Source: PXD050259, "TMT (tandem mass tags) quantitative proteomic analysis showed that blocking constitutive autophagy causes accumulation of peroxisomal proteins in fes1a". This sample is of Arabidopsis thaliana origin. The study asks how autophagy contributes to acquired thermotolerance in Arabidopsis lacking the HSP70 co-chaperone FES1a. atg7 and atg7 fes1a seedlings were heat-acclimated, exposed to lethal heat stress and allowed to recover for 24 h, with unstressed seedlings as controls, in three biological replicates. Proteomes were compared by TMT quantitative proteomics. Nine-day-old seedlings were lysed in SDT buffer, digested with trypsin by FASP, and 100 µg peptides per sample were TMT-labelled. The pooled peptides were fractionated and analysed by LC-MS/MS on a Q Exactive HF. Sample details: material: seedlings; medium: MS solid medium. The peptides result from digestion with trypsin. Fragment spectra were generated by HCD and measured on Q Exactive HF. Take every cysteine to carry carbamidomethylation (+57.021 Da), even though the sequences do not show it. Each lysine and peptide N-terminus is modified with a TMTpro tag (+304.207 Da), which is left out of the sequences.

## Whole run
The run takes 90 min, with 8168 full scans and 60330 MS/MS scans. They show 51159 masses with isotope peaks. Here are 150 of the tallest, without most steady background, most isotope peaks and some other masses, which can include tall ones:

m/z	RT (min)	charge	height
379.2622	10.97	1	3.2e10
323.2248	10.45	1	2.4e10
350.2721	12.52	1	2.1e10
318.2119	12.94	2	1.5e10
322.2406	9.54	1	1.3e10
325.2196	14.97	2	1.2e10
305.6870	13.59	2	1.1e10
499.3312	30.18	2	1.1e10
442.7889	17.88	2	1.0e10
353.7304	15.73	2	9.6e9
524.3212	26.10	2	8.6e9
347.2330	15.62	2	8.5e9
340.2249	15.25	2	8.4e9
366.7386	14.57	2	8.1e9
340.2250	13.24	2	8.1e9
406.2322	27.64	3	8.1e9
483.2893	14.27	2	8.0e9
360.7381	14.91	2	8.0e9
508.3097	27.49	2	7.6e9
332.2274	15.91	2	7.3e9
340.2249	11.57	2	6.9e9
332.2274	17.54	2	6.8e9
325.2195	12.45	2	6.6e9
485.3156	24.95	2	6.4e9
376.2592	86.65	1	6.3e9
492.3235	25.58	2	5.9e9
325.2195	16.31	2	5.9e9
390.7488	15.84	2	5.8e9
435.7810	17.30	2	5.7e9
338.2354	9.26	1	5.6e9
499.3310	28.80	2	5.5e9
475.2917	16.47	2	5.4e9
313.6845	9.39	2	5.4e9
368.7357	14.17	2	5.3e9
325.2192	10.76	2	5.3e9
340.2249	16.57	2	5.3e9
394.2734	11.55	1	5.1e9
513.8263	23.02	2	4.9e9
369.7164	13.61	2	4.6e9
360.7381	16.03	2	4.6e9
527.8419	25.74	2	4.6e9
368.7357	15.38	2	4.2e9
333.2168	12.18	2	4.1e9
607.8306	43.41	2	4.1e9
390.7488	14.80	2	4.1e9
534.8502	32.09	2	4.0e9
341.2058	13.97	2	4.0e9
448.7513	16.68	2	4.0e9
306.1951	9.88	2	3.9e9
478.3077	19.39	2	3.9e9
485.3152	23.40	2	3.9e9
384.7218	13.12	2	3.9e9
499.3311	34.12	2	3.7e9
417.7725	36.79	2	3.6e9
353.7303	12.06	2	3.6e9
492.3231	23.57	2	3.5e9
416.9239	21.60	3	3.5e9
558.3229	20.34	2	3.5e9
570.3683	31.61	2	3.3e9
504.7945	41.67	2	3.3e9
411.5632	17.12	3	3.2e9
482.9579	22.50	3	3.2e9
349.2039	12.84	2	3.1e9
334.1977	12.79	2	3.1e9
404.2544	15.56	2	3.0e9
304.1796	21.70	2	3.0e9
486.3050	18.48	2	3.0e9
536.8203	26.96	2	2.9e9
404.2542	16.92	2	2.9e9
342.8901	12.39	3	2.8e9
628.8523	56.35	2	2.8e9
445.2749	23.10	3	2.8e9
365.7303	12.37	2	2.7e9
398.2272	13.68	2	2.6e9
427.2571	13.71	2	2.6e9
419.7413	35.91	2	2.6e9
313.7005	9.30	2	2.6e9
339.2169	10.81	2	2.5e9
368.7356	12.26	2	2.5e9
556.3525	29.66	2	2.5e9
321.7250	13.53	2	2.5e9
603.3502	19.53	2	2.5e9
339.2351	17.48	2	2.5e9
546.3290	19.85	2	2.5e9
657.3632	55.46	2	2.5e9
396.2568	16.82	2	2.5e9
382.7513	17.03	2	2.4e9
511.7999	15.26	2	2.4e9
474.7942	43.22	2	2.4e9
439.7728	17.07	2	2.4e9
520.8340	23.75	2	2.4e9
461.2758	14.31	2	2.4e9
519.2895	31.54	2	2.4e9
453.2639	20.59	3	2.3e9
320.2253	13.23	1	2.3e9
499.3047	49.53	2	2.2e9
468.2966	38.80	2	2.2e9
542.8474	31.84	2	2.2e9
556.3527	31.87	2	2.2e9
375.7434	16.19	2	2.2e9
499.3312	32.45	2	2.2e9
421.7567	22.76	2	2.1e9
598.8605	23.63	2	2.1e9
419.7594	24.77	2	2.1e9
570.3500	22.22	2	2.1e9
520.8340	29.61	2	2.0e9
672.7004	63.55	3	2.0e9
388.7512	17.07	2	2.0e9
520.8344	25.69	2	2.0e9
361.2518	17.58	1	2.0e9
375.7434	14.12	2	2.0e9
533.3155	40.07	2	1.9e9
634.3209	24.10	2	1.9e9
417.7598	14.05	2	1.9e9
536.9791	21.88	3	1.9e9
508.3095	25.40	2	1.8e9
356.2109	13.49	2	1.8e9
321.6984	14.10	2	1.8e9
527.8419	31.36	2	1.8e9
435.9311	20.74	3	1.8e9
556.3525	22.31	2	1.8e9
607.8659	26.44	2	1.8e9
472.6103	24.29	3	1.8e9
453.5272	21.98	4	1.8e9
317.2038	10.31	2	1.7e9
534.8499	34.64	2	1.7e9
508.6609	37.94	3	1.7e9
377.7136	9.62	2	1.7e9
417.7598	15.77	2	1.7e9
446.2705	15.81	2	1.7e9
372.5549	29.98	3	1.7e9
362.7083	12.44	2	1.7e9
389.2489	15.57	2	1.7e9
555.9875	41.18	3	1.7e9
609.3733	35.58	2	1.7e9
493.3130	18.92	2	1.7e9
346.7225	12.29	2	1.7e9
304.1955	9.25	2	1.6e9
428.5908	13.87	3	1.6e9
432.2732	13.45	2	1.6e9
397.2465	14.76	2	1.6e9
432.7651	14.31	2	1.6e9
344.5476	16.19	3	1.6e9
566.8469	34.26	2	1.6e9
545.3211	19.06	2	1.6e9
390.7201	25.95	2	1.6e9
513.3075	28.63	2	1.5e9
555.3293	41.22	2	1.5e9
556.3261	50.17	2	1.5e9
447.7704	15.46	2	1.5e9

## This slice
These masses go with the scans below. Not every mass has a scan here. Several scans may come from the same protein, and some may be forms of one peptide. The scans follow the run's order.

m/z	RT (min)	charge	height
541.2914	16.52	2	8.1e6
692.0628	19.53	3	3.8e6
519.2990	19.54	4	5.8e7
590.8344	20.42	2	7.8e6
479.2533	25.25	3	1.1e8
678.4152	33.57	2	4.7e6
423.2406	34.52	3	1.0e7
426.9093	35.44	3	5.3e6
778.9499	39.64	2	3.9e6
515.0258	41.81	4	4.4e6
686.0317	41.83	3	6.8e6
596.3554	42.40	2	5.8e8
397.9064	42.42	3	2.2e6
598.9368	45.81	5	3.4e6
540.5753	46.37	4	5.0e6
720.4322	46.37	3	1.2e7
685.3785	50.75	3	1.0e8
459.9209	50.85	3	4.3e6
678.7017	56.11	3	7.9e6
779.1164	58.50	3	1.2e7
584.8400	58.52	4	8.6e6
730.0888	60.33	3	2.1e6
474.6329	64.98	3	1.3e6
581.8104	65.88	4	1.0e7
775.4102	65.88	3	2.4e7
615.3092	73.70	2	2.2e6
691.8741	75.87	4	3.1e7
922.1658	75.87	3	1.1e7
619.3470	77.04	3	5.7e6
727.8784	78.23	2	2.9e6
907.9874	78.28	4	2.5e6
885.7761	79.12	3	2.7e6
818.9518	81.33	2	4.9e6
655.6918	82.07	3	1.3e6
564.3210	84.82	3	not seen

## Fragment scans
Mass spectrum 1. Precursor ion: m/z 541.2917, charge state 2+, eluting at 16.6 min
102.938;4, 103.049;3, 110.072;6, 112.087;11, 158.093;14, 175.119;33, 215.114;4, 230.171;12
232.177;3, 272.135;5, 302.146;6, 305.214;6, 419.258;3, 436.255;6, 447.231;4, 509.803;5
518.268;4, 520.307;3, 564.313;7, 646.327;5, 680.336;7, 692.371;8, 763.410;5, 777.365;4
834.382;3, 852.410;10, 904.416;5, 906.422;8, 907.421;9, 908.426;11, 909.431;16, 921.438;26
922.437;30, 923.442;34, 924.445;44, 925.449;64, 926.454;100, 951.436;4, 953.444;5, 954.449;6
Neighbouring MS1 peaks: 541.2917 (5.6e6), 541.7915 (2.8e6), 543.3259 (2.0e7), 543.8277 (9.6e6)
Annotation: 175.119 y1 +R; 447.231 y5; 518.268 y6 +A; 646.327 y7 +Q; 436.255 b1 +M; 564.313 b2 +Q; 692.371 b4 +AG; 763.410 b5 +A; 158.093 y1-NH3; 215.114 y2-NH3; 302.146 y3-NH3; 112.087 immonium R-NH3; 305.214 tag ion
Candidate sequences:
* MQAGASGR 99%
Protein: Protein MITOFERRINLIKE 1, chloroplastic (MFL1, Q9FHX2)

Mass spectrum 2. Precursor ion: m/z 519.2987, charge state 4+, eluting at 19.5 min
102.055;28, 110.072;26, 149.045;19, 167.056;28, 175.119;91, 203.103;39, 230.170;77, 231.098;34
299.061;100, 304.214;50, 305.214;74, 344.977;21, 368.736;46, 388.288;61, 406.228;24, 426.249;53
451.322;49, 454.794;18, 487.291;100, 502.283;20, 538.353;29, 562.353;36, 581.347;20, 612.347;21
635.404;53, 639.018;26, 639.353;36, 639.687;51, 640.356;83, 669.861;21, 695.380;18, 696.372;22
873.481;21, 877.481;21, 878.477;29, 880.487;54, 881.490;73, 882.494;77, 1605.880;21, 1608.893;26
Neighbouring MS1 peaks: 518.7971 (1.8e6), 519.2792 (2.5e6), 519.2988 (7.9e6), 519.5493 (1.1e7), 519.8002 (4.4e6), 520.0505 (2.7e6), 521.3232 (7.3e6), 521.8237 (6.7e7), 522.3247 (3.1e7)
Annotation: 175.119 y1 +R; 304.214 y2++ +K; 368.736 y3++ +E; 426.249 y4++ +D; 454.794 b3++ +GKN; 612.347 b6++ +EAD; 669.861 b7++ +D; 102.055 immonium E; 305.214 tag ion
Candidate sequences:
* GKNEADDEKR 99%
Protein: Eukaryotic translation initiation factor 4C (MXH1.2, F4K1D3)

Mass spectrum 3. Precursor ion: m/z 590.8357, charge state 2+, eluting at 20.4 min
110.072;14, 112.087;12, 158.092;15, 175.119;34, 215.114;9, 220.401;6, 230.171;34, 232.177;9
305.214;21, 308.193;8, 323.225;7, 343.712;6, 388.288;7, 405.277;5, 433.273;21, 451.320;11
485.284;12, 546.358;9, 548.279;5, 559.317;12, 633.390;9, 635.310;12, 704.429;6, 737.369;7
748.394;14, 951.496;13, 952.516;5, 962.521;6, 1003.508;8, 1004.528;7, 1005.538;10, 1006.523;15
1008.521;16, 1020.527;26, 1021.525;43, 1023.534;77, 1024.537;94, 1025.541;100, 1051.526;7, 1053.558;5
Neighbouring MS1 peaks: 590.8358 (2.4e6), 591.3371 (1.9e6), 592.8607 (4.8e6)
Annotation: 175.119 y1 +R; 548.279 y6; 635.310 y7 +S; 748.394 y8 +I; 433.273 b1 +Q; 546.358 b2 +I; 633.390 b3 +S; 704.429 b4 +A; 158.092 y1-NH3; 215.114 y2-NH3; 405.277 a1; 112.087 immonium R-NH3; 305.214 tag ion
Candidate sequences:
* QISASSAGR 99%
Protein: Long-chain-fatty-acid--[acyl-carrier-protein] ligase AEE15, chloroplastic (AAE15, Q8W471)

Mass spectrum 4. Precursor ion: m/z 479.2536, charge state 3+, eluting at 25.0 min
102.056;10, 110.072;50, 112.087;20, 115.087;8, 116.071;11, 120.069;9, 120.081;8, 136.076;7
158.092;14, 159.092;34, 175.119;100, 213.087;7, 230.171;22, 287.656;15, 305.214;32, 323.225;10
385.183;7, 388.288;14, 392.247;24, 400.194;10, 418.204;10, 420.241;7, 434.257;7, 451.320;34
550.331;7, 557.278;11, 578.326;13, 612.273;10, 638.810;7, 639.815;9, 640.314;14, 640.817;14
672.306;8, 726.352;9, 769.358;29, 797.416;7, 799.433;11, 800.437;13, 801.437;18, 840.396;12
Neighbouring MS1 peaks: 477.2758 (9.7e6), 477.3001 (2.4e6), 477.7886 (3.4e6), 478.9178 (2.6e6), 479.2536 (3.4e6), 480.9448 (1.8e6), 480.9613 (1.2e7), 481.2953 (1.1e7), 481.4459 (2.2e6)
Annotation: 175.119 y1 +R; 418.204 y3 +QD; 287.656 y4++ +R; 392.247 b1 +S; 578.326 b2 +W; 158.092 y1-NH3; 400.194 y3-H2O; 557.278 y4-NH3; 672.306 y5-NH3; 769.358 y6-NH3; 385.183 y6-NH3++; 840.396 y7-NH3; 550.331 a2; 213.087 internal PD; 612.273 internal PDRQD; 112.087 immonium R-NH3; 159.092 immonium W; 305.214 tag ion
Candidate sequences:
* SWAPDRQDR as its M+1 isotope 99%
Protein: Catalase-3 (CAT3, Q42547)

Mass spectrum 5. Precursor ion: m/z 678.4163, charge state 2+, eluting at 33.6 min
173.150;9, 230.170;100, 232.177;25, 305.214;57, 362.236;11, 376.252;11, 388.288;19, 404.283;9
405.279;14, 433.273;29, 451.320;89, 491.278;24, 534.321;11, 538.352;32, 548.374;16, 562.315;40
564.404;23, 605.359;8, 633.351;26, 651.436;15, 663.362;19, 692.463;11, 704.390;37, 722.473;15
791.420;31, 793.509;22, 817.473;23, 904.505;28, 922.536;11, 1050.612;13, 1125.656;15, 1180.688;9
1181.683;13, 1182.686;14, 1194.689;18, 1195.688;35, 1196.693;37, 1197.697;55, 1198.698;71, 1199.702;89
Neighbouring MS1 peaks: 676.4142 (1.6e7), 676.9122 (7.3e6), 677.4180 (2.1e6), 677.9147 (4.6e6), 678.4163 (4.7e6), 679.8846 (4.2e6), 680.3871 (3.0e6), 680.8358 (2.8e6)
Annotation: 451.320 y1 +K; 538.352 y2 +S; 651.436 y3 +L; 722.473 y4 +A; 793.509 y5 +A; 433.273 b1 +Q; 562.315 b2 +E; 633.351 b3 +A; 704.390 b4 +A; 817.473 b5 +L; 904.505 b6 +S; 405.279 a1; 534.321 a2; 605.359 a3; 305.214 tag ion
Candidate sequences:
* QEAALSK as its M+1 isotope 99%
Protein: CDK5RAP3 protein homolog (At5g06830, Q9FG23)

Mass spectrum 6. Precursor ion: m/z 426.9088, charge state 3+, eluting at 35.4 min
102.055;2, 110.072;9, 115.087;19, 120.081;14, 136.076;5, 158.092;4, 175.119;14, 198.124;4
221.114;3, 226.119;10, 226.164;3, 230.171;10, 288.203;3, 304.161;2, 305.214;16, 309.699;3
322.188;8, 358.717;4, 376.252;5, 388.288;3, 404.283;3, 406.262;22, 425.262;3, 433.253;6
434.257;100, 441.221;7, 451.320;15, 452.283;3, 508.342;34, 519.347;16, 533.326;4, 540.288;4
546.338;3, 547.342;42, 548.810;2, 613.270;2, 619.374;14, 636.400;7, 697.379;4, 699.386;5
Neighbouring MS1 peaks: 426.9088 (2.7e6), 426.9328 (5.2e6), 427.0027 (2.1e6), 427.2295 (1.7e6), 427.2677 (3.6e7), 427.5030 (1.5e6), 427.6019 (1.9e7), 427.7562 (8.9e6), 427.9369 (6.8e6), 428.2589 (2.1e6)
Annotation: 175.119 y1 +R; 304.161 y2 +E; 441.221 y3 +H; 221.114 y3++; 540.288 y4 +V; 452.283 b1 +F; 158.092 y1-NH3; 102.055 immonium E; 110.072 immonium H; 120.081 immonium F; 305.214 tag ion
Candidate sequences:
* FSTVVHER 90%
Protein: Catalase-3 (CAT3, Q42547)

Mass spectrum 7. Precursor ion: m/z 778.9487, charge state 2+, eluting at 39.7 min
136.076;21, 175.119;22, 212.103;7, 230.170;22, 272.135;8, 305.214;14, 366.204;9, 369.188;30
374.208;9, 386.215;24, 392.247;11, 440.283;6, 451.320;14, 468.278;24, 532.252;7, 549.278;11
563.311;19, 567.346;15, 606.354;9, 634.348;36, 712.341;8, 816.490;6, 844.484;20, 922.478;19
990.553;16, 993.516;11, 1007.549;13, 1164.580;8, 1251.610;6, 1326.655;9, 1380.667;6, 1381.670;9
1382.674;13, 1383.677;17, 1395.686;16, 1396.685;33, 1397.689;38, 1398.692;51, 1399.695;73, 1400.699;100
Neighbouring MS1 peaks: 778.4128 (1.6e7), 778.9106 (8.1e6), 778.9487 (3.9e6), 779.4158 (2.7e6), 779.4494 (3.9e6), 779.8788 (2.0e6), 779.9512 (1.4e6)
Annotation: 451.320 y1 +K; 990.553 y7; 468.278 b1 +Y; 567.346 b2 +V; 606.354 y3-NH3; 440.283 a1; 136.076 immonium Y; 305.214 tag ion
Candidate sequences:
* YVPAQAGDK 90%
Protein: Long-chain-fatty-acid--[acyl-carrier-protein] ligase AEE15, chloroplastic (AAE15, Q8W471)
Another precursor seems to contribute: SGNAPIYYPNR, 2+, precursor 778.41. Ions: 175.119 y1; 386.215 y3; 549.278 y4; 563.311 b3; 634.348 b4; 712.341 y5; 844.484 b6; 922.478 y7; 993.516 y8; 1007.549 b7; 1164.580 y10

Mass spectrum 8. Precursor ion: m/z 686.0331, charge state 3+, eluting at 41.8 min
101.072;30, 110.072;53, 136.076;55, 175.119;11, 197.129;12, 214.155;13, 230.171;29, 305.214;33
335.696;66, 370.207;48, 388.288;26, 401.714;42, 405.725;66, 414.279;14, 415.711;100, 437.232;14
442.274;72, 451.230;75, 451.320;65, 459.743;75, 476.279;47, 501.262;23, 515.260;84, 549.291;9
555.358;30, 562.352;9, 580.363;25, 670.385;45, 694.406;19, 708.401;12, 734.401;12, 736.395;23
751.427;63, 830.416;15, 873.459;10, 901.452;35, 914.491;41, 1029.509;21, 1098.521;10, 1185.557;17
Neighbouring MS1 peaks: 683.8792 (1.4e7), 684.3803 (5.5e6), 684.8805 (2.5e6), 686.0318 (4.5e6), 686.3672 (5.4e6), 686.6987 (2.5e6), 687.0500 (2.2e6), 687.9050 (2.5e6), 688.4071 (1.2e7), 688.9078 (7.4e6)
Annotation: 451.320 y1 +K; 580.363 y2 +E; 694.406 y3 +N; 751.427 y4 +G; 914.491 y5 +Y; 442.274 b1 +H; 555.358 b2 +I; 670.385 b3 +D; 335.696 b3++; 830.416 b4 +C; 415.711 b4++; 901.452 b5 +A; 451.230 b5++; 1029.509 b6 +Q; 515.260 b6++; 562.352 y2-H2O; 734.401 y4-NH3; 414.279 a1; 873.459 a5; 101.072 immonium Q; 110.072 immonium H; 136.076 immonium Y; 305.214 tag ion
Candidate sequences:
* HIDCAQIYGNEK 99%
Protein: NADPH-dependent aldo-keto reductase, chloroplastic (AKR4C9, Q0PGJ6) (or a close relative)

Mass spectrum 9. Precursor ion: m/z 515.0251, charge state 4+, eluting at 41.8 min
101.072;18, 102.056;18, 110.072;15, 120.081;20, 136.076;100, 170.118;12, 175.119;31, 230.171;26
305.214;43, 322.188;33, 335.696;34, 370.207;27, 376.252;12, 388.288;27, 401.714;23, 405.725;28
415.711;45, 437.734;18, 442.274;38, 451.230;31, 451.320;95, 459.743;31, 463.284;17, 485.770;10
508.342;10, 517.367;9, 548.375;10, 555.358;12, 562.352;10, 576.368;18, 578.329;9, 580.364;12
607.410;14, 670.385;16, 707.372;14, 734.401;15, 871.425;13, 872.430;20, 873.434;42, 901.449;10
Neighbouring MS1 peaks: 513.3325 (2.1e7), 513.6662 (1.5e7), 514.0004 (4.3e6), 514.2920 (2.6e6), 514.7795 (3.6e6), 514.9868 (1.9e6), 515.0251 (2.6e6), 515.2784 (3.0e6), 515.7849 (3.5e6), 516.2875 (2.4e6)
Annotation: 451.320 y1 +K; 580.364 y2 +E; 442.274 b1 +H; 555.358 b2 +I; 670.385 b3 +D; 335.696 b3++; 415.711 b4++ +C; 901.449 b5 +A; 451.230 b5++; 562.352 y2-H2O; 734.401 y4-NH3; 101.072 immonium Q; 102.056 immonium E; 110.072 immonium H; 136.076 immonium Y; 305.214 tag ion
Candidate sequences:
* HIDCAQIYGNEK as its M+1 isotope 98%
Protein: NADPH-dependent aldo-keto reductase, chloroplastic (AKR4C9, Q0PGJ6) (or a close relative)

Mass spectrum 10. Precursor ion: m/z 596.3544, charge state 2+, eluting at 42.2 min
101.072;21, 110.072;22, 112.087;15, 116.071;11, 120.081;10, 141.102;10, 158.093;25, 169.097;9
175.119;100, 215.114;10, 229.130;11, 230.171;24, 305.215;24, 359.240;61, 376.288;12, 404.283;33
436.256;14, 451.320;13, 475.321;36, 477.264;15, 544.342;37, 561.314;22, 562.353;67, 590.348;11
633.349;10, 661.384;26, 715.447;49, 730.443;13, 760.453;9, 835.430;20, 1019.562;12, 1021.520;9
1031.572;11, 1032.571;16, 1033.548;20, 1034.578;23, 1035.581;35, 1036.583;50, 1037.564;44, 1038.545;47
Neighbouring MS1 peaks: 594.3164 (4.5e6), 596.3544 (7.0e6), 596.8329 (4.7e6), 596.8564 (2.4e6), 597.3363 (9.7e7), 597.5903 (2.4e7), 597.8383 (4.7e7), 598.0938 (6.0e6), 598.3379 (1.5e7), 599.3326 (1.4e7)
Annotation: 175.119 y1 +R; 715.447 y7; 477.264 b2 +GD; 590.348 b3 +L; 661.384 b4 +A; 760.453 b5 +V; 158.093 y1-NH3; 215.114 y2-NH3; 562.353 a3; 112.087 immonium R-NH3; 305.215 tag ion
Candidate sequences:
* GDLAVTVGR 99%
Protein: Nucleoside diphosphate kinase III, chloroplastic/mitochondrial (NDPK3, O49203)

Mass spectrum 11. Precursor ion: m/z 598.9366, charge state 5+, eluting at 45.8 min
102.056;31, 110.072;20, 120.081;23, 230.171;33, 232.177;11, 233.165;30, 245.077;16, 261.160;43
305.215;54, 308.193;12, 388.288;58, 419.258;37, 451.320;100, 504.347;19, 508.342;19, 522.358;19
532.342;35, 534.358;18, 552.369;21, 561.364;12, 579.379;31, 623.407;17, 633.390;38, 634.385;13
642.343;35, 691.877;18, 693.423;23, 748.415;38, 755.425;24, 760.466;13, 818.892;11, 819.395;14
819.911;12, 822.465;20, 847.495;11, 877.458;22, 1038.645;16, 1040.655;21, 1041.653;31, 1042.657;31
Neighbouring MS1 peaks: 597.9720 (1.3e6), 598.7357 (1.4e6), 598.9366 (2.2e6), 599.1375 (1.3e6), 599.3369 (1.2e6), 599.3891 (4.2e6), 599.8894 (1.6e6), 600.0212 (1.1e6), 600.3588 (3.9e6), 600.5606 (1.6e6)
Annotation: 451.320 y1 +K; 552.369 y2 +T; 623.407 y3 +A; 760.466 y4 +H; 847.495 y5 +S; 642.343 y10++; 691.877 y11++ +V; 419.258 b1 +N; 532.342 b2 +L; 633.390 b3 +T; 748.415 b4 +D; 877.458 b5 +E; 755.425 b8++ +EAK; 534.358 y2-H2O; 504.347 a2; 245.077 internal DE; 102.056 immonium E; 110.072 immonium H; 305.215 tag ion
Candidate sequences:
* NLTDEEAKVVGGANHSHATK 99%
Protein: Catalase-3 (CAT3, Q42547)

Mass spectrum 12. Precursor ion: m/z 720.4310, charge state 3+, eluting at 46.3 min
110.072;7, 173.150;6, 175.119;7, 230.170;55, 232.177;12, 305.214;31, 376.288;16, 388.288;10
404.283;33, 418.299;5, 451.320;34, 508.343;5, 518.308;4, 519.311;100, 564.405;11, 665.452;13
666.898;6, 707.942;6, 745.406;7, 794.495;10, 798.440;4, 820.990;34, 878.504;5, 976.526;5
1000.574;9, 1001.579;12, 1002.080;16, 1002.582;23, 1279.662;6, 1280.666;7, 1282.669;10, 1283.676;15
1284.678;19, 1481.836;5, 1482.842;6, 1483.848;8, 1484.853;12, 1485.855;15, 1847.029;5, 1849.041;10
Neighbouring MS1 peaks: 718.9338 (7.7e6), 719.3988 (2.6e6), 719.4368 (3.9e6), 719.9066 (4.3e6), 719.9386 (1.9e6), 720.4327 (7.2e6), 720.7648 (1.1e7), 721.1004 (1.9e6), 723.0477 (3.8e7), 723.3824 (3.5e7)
Annotation: 451.320 y1 +K; 564.405 y2 +L; 665.452 y3 +T; 794.495 y4 +E; 707.942 y7++ +TSK; 820.990 y9++ +PE; 878.504 y10++ +D; 404.283 b1 +V; 519.311 b2 +D; 745.406 b4 +PE; 798.440 b9++; 376.288 a1; 976.526 internal PETSKE; 305.214 tag ion
Candidate sequences:
* VDPETSKETLK 99%
Protein: Long-chain-fatty-acid--[acyl-carrier-protein] ligase AEE15, chloroplastic (AAE15, Q8W471)

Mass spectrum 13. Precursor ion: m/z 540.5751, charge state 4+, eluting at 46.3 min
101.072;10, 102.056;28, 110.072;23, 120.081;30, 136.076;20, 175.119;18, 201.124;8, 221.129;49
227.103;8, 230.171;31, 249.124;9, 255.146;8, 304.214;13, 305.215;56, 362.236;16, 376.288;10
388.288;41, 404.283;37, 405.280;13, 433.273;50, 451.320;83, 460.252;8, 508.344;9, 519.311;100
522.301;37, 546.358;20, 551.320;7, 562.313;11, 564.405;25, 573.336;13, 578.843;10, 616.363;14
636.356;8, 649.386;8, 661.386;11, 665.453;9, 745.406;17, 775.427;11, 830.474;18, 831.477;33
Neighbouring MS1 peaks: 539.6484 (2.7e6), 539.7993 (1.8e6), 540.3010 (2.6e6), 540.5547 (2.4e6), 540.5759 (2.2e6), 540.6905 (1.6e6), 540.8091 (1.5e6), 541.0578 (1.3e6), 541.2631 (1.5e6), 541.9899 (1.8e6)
Same neutral mass as scan 12, at another charge and at about the same time. Shared peaks include scan 12's b1, b2, b4, y1, y2 and y3.
Annotation: 451.320 y1 +K; 564.405 y2 +L; 665.453 y3 +T; 404.283 b1 +V; 519.311 b2 +D; 616.363 b3 +P; 745.406 b4 +E; 376.288 a1; 649.386 internal SKE; 102.056 immonium E; 305.215 tag ion
Candidate sequences:
* VDPETSKETLK 99%
Protein: Long-chain-fatty-acid--[acyl-carrier-protein] ligase AEE15, chloroplastic (AAE15, Q8W471)

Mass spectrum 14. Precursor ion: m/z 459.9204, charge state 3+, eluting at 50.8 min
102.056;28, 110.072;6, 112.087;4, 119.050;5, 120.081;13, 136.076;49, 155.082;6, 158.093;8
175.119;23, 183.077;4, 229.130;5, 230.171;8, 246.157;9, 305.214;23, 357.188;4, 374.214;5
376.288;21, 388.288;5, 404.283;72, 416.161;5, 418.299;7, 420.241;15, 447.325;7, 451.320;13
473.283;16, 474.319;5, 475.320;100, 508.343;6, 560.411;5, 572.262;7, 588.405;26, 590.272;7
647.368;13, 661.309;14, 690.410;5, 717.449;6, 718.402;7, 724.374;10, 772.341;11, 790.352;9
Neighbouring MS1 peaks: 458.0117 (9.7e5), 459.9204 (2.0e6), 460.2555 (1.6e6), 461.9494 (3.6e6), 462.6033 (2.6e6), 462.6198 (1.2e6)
Annotation: -
Candidate sequences: no confident match

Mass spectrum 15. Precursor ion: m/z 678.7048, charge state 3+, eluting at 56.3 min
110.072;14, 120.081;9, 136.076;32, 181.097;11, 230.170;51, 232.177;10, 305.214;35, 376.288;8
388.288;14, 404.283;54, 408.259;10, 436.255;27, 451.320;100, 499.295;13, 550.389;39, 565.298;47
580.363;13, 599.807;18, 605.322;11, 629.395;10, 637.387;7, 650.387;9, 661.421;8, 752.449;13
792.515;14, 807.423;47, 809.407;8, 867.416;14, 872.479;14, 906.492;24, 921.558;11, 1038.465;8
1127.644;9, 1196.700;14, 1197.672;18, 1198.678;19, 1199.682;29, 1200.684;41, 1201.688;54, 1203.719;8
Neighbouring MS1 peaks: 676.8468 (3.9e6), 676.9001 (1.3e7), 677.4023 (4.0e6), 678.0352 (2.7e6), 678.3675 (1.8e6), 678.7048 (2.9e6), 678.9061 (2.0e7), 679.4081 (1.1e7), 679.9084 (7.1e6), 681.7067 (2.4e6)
Annotation: 451.320 y1 +K; 550.389 y2 +V; 809.407 b5; 1038.465 b7 +DN; 305.214 tag ion
Candidate sequences:
* SESNSDNLMVTVK as its M+2 isotope 60%
Protein: Glutamate decarboxylase 1 (GAD1, Q42521), if the peptide is right

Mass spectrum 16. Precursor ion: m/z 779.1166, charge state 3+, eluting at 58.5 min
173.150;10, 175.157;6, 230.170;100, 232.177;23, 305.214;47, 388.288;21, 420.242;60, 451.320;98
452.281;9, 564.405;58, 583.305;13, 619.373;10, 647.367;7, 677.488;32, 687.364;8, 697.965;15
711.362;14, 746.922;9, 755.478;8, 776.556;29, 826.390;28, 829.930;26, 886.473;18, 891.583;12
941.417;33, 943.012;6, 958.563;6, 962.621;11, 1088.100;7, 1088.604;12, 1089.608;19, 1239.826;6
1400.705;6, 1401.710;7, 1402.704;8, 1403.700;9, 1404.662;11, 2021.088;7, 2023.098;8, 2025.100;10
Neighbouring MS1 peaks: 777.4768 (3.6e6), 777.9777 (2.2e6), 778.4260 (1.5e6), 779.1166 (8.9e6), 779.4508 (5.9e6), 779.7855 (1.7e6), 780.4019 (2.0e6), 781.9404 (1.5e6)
Annotation: 451.320 y1 +K; 564.405 y2 +L; 677.488 y3 +I; 776.556 y4 +V; 891.583 y5 +D; 962.621 y6 +A; 697.965 y7++ +K; 755.478 y8++ +D; 420.242 b1 +D; 583.305 b2 +Y; 711.362 b3 +Q; 826.390 b4 +D; 941.417 b5 +D; 687.364 b6++ +K; 829.930 b9++ +ADV; 886.473 b10++ +I; 943.012 b11++ +L; 619.373 internal DKA; 305.214 tag ion
Candidate sequences:
* DYQDDKADVILK 99%
Protein: Eukaryotic translation initiation factor 4C (MXH1.2, F4K1D3)

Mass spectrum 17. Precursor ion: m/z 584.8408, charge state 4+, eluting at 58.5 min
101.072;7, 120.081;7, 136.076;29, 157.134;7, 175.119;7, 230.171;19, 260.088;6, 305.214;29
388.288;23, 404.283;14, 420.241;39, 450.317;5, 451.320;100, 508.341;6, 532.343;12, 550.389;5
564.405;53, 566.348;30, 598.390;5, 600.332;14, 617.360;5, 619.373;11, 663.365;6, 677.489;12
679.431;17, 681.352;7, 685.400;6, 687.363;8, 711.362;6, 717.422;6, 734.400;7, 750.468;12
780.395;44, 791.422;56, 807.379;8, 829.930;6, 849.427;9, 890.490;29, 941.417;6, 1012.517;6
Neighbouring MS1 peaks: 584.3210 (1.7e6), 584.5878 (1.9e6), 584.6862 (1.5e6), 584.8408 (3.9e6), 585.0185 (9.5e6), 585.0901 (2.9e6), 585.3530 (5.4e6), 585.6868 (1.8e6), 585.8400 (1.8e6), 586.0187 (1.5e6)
Annotation: 451.320 y1 +K; 564.405 y2 +L; 677.489 y3 +I; 420.241 b1 +D; 711.362 b3 +YQ; 941.417 b5 +DD; 687.363 b6++ +K; 780.395 b8++ +AD; 829.930 b9++ +V; 619.373 internal DKA; 663.365 internal DDK; 734.400 internal DDKA; 791.422 internal QDDK; 101.072 immonium Q; 136.076 immonium Y; 305.214 tag ion
Candidate sequences:
* DYQDDKADVILK as its M+1 isotope 99%
Protein: Eukaryotic translation initiation factor 4C (MXH1.2, F4K1D3)

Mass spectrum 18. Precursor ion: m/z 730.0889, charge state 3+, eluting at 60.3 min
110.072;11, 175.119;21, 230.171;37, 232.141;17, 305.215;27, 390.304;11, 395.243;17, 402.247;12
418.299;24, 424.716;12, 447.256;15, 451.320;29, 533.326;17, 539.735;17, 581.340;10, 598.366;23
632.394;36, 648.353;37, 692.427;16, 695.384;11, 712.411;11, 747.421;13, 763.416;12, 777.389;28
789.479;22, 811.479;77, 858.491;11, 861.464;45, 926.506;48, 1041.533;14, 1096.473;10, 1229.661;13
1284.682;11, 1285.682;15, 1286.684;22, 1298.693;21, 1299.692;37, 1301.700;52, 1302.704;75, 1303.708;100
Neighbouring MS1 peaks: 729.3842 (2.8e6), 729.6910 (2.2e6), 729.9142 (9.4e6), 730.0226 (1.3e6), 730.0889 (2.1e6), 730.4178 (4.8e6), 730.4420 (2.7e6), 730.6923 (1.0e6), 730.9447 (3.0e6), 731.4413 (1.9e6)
Annotation: 451.320 y1 +K; 692.427 y4 +PGS; 789.479 y5 +P; 395.243 y5++; 418.299 b1 +I; 632.394 b3 +VD; 858.491 b5 +PE; 1286.684 b9; 390.304 a1; 305.215 tag ion
Candidate sequences:
* IVDPETNNVLPPGSK 98%
Protein: Long-chain-fatty-acid--[acyl-carrier-protein] ligase AEE15, chloroplastic (AAE15, Q8W471)
Another precursor seems to contribute: LDDVNPVGLGR, 2+, precursor 729.92. Ions: 175.119 y1; 232.141 y2; 402.247 y4; 533.326 b2; 598.366 y6; 648.353 b3; 712.411 y7; 747.421 b4; 811.479 y8; 861.464 b5; 926.506 y9; 1041.533 y10

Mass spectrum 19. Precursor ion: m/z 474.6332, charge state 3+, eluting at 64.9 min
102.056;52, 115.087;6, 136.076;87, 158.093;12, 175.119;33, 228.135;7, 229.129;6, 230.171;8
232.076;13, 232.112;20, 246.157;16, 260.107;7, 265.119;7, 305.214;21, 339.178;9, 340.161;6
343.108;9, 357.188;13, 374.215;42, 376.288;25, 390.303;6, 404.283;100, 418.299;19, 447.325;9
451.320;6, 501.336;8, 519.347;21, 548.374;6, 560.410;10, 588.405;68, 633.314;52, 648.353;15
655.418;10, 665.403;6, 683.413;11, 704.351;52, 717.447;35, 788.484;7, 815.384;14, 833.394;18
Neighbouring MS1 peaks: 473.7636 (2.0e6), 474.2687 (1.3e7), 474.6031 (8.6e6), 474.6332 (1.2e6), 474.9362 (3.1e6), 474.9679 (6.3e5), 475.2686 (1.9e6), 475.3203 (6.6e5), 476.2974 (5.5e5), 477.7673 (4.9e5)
Annotation: 451.320 y1 +K; 548.374 y2 +P; 404.283 b1 +V; 648.353 b3 +ED; 376.288 a1; 102.056 immonium E; 305.214 tag ion
Candidate sequences:
* VEDIIPK 35%
* ITGVGVRFLR 5%
Protein: hypothetical protein (AT9943_LOCUS14341, A0A7G2ETM9), if the peptide is right
Another precursor seems to contribute: VALEACVQAR, 3+, precursor 474.27. Ions: 175.119 y1; 246.157 y2; 374.215 y3; 588.405 b3; 633.314 y5; 704.351 y6; 717.447 b4; 788.484 b5; 833.394 y7

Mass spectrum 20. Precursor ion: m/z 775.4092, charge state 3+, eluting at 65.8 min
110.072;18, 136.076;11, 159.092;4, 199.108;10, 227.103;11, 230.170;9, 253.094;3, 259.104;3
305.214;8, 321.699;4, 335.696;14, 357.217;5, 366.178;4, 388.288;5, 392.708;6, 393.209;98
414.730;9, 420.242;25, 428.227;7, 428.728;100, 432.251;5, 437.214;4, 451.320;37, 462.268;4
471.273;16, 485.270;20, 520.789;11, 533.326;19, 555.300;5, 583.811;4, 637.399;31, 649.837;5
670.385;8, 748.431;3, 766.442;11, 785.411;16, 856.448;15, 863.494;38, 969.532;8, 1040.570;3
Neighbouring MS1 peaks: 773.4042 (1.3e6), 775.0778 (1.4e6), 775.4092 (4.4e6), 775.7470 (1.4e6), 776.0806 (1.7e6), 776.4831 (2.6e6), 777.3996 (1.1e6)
Annotation: 451.320 y1 +K; 637.399 y2 +W; 766.442 y3 +E; 863.494 y4 +P; 432.251 y4++; 420.242 b1 +D; 533.326 b2 +L; 670.385 b3 +H; 335.696 b3++; 785.411 b4 +D; 393.209 b4++; 856.448 b5 +A; 428.728 b5++; 969.532 b6 +I; 485.270 b6++; 1040.570 b7 +A; 520.789 b7++; 649.837 b10++ +SGN; 748.431 y3-H2O; 555.300 b8-H2O++; 583.811 b9-H2O++; 199.108 internal PE-CO; 227.103 internal PE; 253.094 internal HD; 259.104 internal SGN; 366.178 internal LHD; 437.214 internal LHDA; 110.072 immonium H; 136.076 immonium Y; 159.092 immonium W; 305.214 tag ion
Candidate sequences:
* DLHDAIASGNYPEWK 99%
Protein: Catalase-3 (CAT3, Q42547)

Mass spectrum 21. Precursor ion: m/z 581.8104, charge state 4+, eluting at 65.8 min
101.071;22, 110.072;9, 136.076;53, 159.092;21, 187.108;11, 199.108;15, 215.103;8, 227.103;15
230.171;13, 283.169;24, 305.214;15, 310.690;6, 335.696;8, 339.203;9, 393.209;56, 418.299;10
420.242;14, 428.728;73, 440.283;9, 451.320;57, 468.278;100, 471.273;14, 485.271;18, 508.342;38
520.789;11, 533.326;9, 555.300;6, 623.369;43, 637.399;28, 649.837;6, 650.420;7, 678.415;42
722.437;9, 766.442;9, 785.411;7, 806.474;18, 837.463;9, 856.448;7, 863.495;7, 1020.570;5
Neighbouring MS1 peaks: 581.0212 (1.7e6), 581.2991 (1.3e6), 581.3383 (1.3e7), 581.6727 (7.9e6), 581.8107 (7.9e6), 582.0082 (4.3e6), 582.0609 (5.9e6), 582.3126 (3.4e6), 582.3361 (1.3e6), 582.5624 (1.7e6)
The same neutral mass as scan 20, in a different charge state and at about the same time. Recurring here: that scan's b5++, b6++, b7++, b10++, y1, y2, y3 and y4.
Annotation: 451.320 y1 +K; 637.399 y2 +W; 766.442 y3 +E; 863.495 y4 +P; 420.242 b1 +D; 533.326 b2 +L; 335.696 b3++ +H; 785.411 b4 +D; 393.209 b4++; 856.448 b5 +A; 428.728 b5++; 485.271 b6++ +I; 520.789 b7++ +A; 649.837 b10++ +SGN; 310.690 y2-NH3++; 555.300 b8-H2O++; 199.108 internal PE-CO; 227.103 internal PE; 110.072 immonium H; 136.076 immonium Y; 159.092 immonium W; 305.214 tag ion
Candidate sequences:
* DLHDAIASGNYPEWK 99%
Protein: Catalase-3 (CAT3, Q42547)
Another precursor seems to contribute: YPLQVDVDGK, 3+, precursor 581.33. Ions: 508.342 y2; 623.369 y3; 678.415 b3; 722.437 y4; 806.474 b4; 837.463 y5; 1020.570 b6

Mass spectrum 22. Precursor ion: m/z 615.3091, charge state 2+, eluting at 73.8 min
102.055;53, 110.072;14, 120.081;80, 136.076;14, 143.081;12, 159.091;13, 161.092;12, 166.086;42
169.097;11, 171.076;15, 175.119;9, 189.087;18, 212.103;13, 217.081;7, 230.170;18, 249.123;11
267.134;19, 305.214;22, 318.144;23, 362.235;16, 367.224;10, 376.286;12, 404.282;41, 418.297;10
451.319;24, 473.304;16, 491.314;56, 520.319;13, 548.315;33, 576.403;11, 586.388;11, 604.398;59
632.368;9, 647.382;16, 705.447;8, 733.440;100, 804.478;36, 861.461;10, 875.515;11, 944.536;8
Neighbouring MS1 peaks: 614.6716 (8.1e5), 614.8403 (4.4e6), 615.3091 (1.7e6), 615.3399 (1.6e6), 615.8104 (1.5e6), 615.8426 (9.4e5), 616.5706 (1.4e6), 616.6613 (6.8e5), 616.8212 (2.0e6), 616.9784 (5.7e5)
Annotation: 166.086 y1 +F; 362.235 b1 +G; 548.315 b2 +W; 647.382 b3 +V; 520.319 a2; 102.055 immonium E; 120.081 immonium F; 159.091 immonium W; 305.214 tag ion
Candidate sequences:
* GWVSENSF 30%
Protein: hypothetical protein (At3g60810, A0A384LPW6), if the peptide is right

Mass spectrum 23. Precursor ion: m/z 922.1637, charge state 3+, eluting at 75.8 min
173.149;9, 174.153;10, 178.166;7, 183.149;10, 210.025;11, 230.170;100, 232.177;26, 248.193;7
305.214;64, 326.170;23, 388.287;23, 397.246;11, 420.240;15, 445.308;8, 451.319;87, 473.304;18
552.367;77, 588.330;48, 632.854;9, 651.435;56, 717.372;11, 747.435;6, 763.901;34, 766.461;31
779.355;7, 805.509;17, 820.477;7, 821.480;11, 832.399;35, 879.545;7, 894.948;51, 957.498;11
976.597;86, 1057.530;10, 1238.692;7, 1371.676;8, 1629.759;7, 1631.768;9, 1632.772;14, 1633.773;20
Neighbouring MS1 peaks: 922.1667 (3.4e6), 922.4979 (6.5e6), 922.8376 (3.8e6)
Annotation: 451.319 y1 +K; 552.367 y2 +T; 651.435 y3 +V; 766.461 y4 +D; 879.545 y5 +L; 976.597 y6 +P; 1238.692 y8 +FD; 473.304 b2 +PA; 588.330 b3 +D; 717.372 b4 +E; 832.399 b5 +D; 632.854 b6++ +K; 763.901 b8++ +FD; 894.948 b10++ +FD; 1057.530 b13++ +PLD; 445.308 a2; 326.170 internal DPL; 305.214 tag ion
Candidate sequences:
* PADEDKFDFDPLDVTK 99%
Protein: Catalase-3 (CAT3, Q42547) (or a close relative)

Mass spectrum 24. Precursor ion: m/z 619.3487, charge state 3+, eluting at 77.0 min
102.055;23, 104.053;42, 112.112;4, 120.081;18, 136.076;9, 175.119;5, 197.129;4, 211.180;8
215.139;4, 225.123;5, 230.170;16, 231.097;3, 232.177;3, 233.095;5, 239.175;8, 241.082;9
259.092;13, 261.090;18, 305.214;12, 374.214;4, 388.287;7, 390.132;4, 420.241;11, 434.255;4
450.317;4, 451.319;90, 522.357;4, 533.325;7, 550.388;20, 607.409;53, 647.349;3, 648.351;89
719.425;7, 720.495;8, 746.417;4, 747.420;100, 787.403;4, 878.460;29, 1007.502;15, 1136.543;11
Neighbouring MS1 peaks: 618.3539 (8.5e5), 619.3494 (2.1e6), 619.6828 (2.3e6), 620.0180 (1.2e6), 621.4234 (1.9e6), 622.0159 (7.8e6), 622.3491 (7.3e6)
Annotation: 451.319 y1 +K; 550.388 y2 +V; 607.409 y3 +G; 720.495 y4 +L; 420.241 b1 +D; 533.325 b2 +L; 648.351 b3 +D; 747.420 b4 +V; 878.460 b5 +M; 1007.502 b6 +E; 1136.543 b7 +E; 719.425 a4; 231.097 internal EE-CO; 233.095 internal ME-CO; 241.082 internal EE-H2O; 259.092 internal EE; 261.090 internal ME; 390.132 internal MEE; 102.055 immonium E; 104.053 immonium M; 305.214 tag ion
Candidate sequences:
* DLDVMEELGVK 99%
Protein: Myrosinase 2 (TGG2, Q9C5C2)

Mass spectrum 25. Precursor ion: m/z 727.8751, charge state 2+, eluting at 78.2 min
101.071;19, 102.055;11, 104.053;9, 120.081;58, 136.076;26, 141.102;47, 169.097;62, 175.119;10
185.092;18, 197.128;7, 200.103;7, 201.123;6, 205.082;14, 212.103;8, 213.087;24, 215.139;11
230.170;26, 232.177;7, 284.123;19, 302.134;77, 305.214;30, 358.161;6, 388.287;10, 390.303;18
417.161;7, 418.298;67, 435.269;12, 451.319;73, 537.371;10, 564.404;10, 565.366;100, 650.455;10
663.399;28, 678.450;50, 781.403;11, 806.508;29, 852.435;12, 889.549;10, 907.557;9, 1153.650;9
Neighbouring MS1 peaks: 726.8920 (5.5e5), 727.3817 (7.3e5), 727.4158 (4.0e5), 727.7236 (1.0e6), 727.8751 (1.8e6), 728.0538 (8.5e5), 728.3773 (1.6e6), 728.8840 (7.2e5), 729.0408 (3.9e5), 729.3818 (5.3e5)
Annotation: 205.082 y2 +AD; 302.134 y3 +P; 417.161 y4 +D; 418.298 b1 +L; 565.366 b2 +F; 678.450 b3 +I; 806.508 b4 +Q; 907.557 b5 +T; 284.123 y3-H2O; 889.549 b5-H2O; 390.303 a1; 537.371 a2; 650.455 a3; 141.102 internal PA-CO; 169.097 internal PA; 185.092 internal DP-CO; 213.087 internal DP; 101.071 immonium Q; 104.053 immonium M; 120.081 immonium F; 305.214 tag ion
Candidate sequences:
* LFIQTMDPAD 99%
Protein: Catalase-3 (CAT3, Q42547)

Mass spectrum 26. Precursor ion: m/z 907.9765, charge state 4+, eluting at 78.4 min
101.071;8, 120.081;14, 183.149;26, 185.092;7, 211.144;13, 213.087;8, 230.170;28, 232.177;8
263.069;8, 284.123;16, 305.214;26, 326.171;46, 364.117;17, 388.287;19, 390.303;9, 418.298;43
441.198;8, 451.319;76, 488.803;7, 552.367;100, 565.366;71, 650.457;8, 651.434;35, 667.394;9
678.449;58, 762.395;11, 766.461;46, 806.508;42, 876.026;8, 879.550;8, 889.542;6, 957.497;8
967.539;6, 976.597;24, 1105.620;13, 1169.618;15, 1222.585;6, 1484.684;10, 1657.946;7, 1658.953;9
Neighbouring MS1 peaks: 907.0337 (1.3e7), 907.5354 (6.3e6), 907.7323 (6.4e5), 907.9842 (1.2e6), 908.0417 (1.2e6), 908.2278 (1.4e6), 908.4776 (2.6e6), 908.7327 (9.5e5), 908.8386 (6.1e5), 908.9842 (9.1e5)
Compared with scan 23, the neutral mass is about 864.41 Da heavier. Recurring here: that scan's y1, y2, y3, y4, y5 and y6.
Annotation: 451.319 y1 +K; 552.367 y2 +T; 651.434 y3 +V; 766.461 y4 +D; 879.550 y5 +L; 976.597 y6 +P; 488.803 y6++; 418.298 b1 +L; 565.366 b2 +F; 678.449 b3 +I; 806.508 b4 +Q; 1169.618 b7 +TM[+15.9949]D; 889.542 b5-H2O; 1105.620 b7-CH4SO; 390.303 a1; 650.457 a3; 183.149 internal PL-CO; 185.092 internal DP-CO; 211.144 internal PL; 213.087 internal DP; 263.069 internal M[+15.9949]D; 284.123 internal DPA; 326.171 internal DPL; 364.117 internal TM[+15.9949]D; 441.198 internal DPLD; 101.071 immonium Q; 120.081 immonium F; 305.214 tag ion
Candidate sequences:
* LFIQTM[+15.9949]DPADEDKFDFDPLDVTK 99%
Protein: Catalase-3 (CAT3, Q42547)

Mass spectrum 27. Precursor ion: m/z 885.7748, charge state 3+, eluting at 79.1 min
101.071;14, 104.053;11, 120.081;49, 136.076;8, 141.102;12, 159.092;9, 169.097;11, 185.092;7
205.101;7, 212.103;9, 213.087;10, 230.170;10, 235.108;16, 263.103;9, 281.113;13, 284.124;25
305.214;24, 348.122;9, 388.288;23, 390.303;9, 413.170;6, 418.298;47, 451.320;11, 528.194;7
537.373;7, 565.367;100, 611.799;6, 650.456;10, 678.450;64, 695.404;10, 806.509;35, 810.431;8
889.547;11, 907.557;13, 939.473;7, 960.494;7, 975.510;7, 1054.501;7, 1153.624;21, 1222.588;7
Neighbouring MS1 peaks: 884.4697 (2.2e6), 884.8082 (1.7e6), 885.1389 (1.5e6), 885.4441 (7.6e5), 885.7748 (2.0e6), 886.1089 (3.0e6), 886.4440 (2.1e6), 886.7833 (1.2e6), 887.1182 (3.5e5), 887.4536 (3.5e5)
Against scan 25, this peptide measures about 1200.57 Da heavier. Recurring here: that scan's b1, b2, b3, b4 and b5.
Annotation: 281.113 y2 +FD; 975.510 y5 +KFD; 418.298 b1 +L; 565.367 b2 +F; 678.450 b3 +I; 806.509 b4 +Q; 907.557 b5 +T; 1153.624 b7 +MD; 263.103 y2-H2O; 889.547 b5-H2O; 390.303 a1; 537.373 a2; 650.456 a3; 141.102 internal PA-CO; 169.097 internal PA; 185.092 internal DP-CO; 213.087 internal DP; 284.124 internal DPA; 348.122 internal TMD; 413.170 internal PADE; 528.194 internal PADED; 695.404 internal DKF; 810.431 internal DKFD; 960.494 internal PADEDK; 101.071 immonium Q; 104.053 immonium M; 120.081 immonium F; 305.214 tag ion
Candidate sequences:
* LFIQTMDPADEDKFDFD 99%
Protein: Catalase-3 (CAT3, Q42547)

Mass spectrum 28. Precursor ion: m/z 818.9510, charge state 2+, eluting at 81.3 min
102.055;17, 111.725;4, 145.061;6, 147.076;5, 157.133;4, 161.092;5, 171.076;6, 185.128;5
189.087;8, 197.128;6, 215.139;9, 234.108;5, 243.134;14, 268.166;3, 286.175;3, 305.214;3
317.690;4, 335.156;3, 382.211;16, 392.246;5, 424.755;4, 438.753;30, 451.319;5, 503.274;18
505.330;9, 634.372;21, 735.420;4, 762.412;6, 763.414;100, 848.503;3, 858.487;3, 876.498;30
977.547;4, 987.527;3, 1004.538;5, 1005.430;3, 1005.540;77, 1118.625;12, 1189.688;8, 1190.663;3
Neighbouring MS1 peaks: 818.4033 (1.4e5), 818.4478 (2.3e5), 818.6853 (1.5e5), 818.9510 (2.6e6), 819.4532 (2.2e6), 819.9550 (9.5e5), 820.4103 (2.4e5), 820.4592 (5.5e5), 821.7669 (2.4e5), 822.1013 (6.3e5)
Annotation: 147.076 y2 +GA; 234.108 y3 +S; 335.156 y4 +T; 392.246 b1 +S; 505.330 b2 +L; 634.372 b3 +E; 763.414 b4 +E; 876.498 b5 +I; 1005.540 b6 +E; 1118.625 b7 +L; 858.487 b5-H2O; 987.527 b6-H2O; 735.420 a4; 848.503 a5; 977.547 a6; 145.061 internal SG; 157.133 internal LA-CO; 161.092 internal TS-CO; 171.076 internal TS-H2O; 185.128 internal LA; 189.087 internal TS; 197.128 internal LT-H2O; 215.139 internal LT; 243.134 internal LE; 268.166 internal ALT-H2O; 286.175 internal ALT; 102.055 immonium E; 305.214 tag ion
Candidate sequences:
* SLEEIELALTSGA 99%
Protein: Plastidic glucose transporter 4 (At5g16150, Q56ZZ7)

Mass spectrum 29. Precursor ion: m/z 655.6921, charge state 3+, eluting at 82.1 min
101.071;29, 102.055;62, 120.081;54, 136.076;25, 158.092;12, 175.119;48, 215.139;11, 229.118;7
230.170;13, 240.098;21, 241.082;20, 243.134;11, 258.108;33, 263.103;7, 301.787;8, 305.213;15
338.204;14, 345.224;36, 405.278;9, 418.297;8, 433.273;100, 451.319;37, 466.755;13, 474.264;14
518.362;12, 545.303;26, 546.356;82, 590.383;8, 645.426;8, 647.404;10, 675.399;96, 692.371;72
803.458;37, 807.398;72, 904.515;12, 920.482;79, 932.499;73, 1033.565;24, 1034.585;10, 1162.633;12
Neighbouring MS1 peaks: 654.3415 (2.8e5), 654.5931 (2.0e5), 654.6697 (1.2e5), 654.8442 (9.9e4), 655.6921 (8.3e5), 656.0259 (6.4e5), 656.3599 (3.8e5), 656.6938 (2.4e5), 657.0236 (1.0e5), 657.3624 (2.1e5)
Annotation: 175.119 y1 +R; 345.224 y3 +GL; 474.264 y4 +E; 545.303 y5 +A; 692.371 y6 +F; 807.398 y7 +D; 920.482 y8 +L; 1033.565 y9 +I; 433.273 b1 +Q; 546.356 b2 +L; 675.399 b3 +E; 803.458 b4 +Q; 932.499 b5 +E; 158.092 y1-NH3; 405.278 a1; 518.362 a2; 647.404 a3; 215.139 internal LE-CO; 229.118 internal LD; 240.098 internal EQ-H2O; 243.134 internal LE; 258.108 internal EQ; 263.103 internal DF; 101.071 immonium Q; 102.055 immonium E; 120.081 immonium F; 305.213 tag ion
Candidate sequences:
* QLEQEILDFAEGLR 99%
Protein: Long-chain-fatty-acid--[acyl-carrier-protein] ligase AEE15, chloroplastic (AAE15, Q8W471)

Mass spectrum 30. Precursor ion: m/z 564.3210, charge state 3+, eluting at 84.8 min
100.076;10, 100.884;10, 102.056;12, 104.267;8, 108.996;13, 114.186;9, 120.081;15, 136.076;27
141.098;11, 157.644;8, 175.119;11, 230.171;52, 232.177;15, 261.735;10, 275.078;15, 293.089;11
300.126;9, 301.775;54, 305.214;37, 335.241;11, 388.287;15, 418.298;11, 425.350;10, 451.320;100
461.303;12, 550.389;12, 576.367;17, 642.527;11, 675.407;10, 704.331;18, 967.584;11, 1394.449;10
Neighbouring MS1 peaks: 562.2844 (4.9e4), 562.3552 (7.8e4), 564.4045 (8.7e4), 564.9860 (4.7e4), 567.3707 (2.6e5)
Annotation: -
Candidate sequences: no reliable match

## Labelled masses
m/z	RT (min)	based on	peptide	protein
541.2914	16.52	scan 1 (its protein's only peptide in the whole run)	MQAGASGR	MFL1 (rests on one peptide)
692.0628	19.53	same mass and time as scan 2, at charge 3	GKNEADDEKR	MXH1.2
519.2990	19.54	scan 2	GKNEADDEKR	MXH1.2
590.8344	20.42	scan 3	QISASSAGR	AAE15
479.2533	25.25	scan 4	SWAPDRQDR as its M+1 isotope	CAT3
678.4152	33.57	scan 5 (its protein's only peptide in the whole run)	QEAALSK as its M+1 isotope	At5g06830 (rests on one peptide)
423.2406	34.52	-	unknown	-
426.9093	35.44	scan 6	FSTVVHER	CAT3
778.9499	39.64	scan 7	YVPAQAGDK	AAE15
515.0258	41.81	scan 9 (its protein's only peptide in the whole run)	HIDCAQIYGNEK as its M+1 isotope	AKR4C9 (or a close relative) (rests on one peptide)
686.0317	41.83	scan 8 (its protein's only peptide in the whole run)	HIDCAQIYGNEK	AKR4C9 (or a close relative) (rests on one peptide)
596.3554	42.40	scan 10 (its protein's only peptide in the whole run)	GDLAVTVGR	NDPK3 (rests on one peptide)
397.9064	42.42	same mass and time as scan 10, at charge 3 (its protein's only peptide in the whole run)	GDLAVTVGR	NDPK3 (rests on one peptide)
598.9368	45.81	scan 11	NLTDEEAKVVGGANHSHATK	CAT3
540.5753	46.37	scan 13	VDPETSKETLK	AAE15
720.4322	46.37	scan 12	VDPETSKETLK	AAE15
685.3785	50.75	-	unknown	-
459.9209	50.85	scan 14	unknown	-
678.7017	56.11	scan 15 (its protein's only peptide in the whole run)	SESNSDNLMVTVK as its M+2 isotope (uncertain)	GAD1, if the peptide is right (rests on one peptide)
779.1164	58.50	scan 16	DYQDDKADVILK	MXH1.2
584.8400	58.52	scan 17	DYQDDKADVILK as its M+1 isotope	MXH1.2
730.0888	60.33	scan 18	IVDPETNNVLPPGSK	AAE15
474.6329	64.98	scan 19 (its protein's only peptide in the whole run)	VEDIIPK (only a guess)	hypothetical protein (A0A7G2ETM9), if the peptide is right (rests on one peptide)
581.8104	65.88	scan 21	DLHDAIASGNYPEWK	CAT3
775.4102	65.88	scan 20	DLHDAIASGNYPEWK	CAT3
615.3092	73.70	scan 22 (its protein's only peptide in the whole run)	GWVSENSF (only a guess)	hypothetical protein (A0A384LPW6), if the peptide is right (rests on one peptide)
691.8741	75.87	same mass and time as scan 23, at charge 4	PADEDKFDFDPLDVTK	CAT3 (or a close relative)
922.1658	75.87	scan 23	PADEDKFDFDPLDVTK	CAT3 (or a close relative)
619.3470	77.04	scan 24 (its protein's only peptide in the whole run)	DLDVMEELGVK	TGG2 (rests on one peptide)
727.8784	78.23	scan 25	LFIQTMDPAD	CAT3
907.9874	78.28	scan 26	LFIQTM[+15.9949]DPADEDKFDFDPLDVTK	CAT3
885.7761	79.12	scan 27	LFIQTMDPADEDKFDFD	CAT3
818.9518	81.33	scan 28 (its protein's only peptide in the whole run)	SLEEIELALTSGA	At5g16150 (rests on one peptide)
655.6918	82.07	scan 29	QLEQEILDFAEGLR	AAE15
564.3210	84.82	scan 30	unknown	-

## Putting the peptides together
- Scans 2, 16 and 17: 2 peptides of Eukaryotic translation initiation factor 4C (MXH1.2, F4K1D3). These scans cover residues 15-24 and 83-94 of its 150 residues.
- Scans 3, 7, 12, 13, 18 and 29: 5 peptides of Long-chain-fatty-acid--[acyl-carrier-protein] ligase AEE15, chloroplastic (AAE15, Q8W471). These scans cover residues 131-144, 314-322, 385-393, 529-543 and 658-668 of its 727 residues.
- Scans 4, 6, 11, 20, 21, 23, 25, 26 and 27: 8 peptides of Catalase-3 (CAT3, Q42547). These scans cover residues 103-110, 234-291 and 437-445 of its 492 residues. 1 of the peptides could also come from a close relative.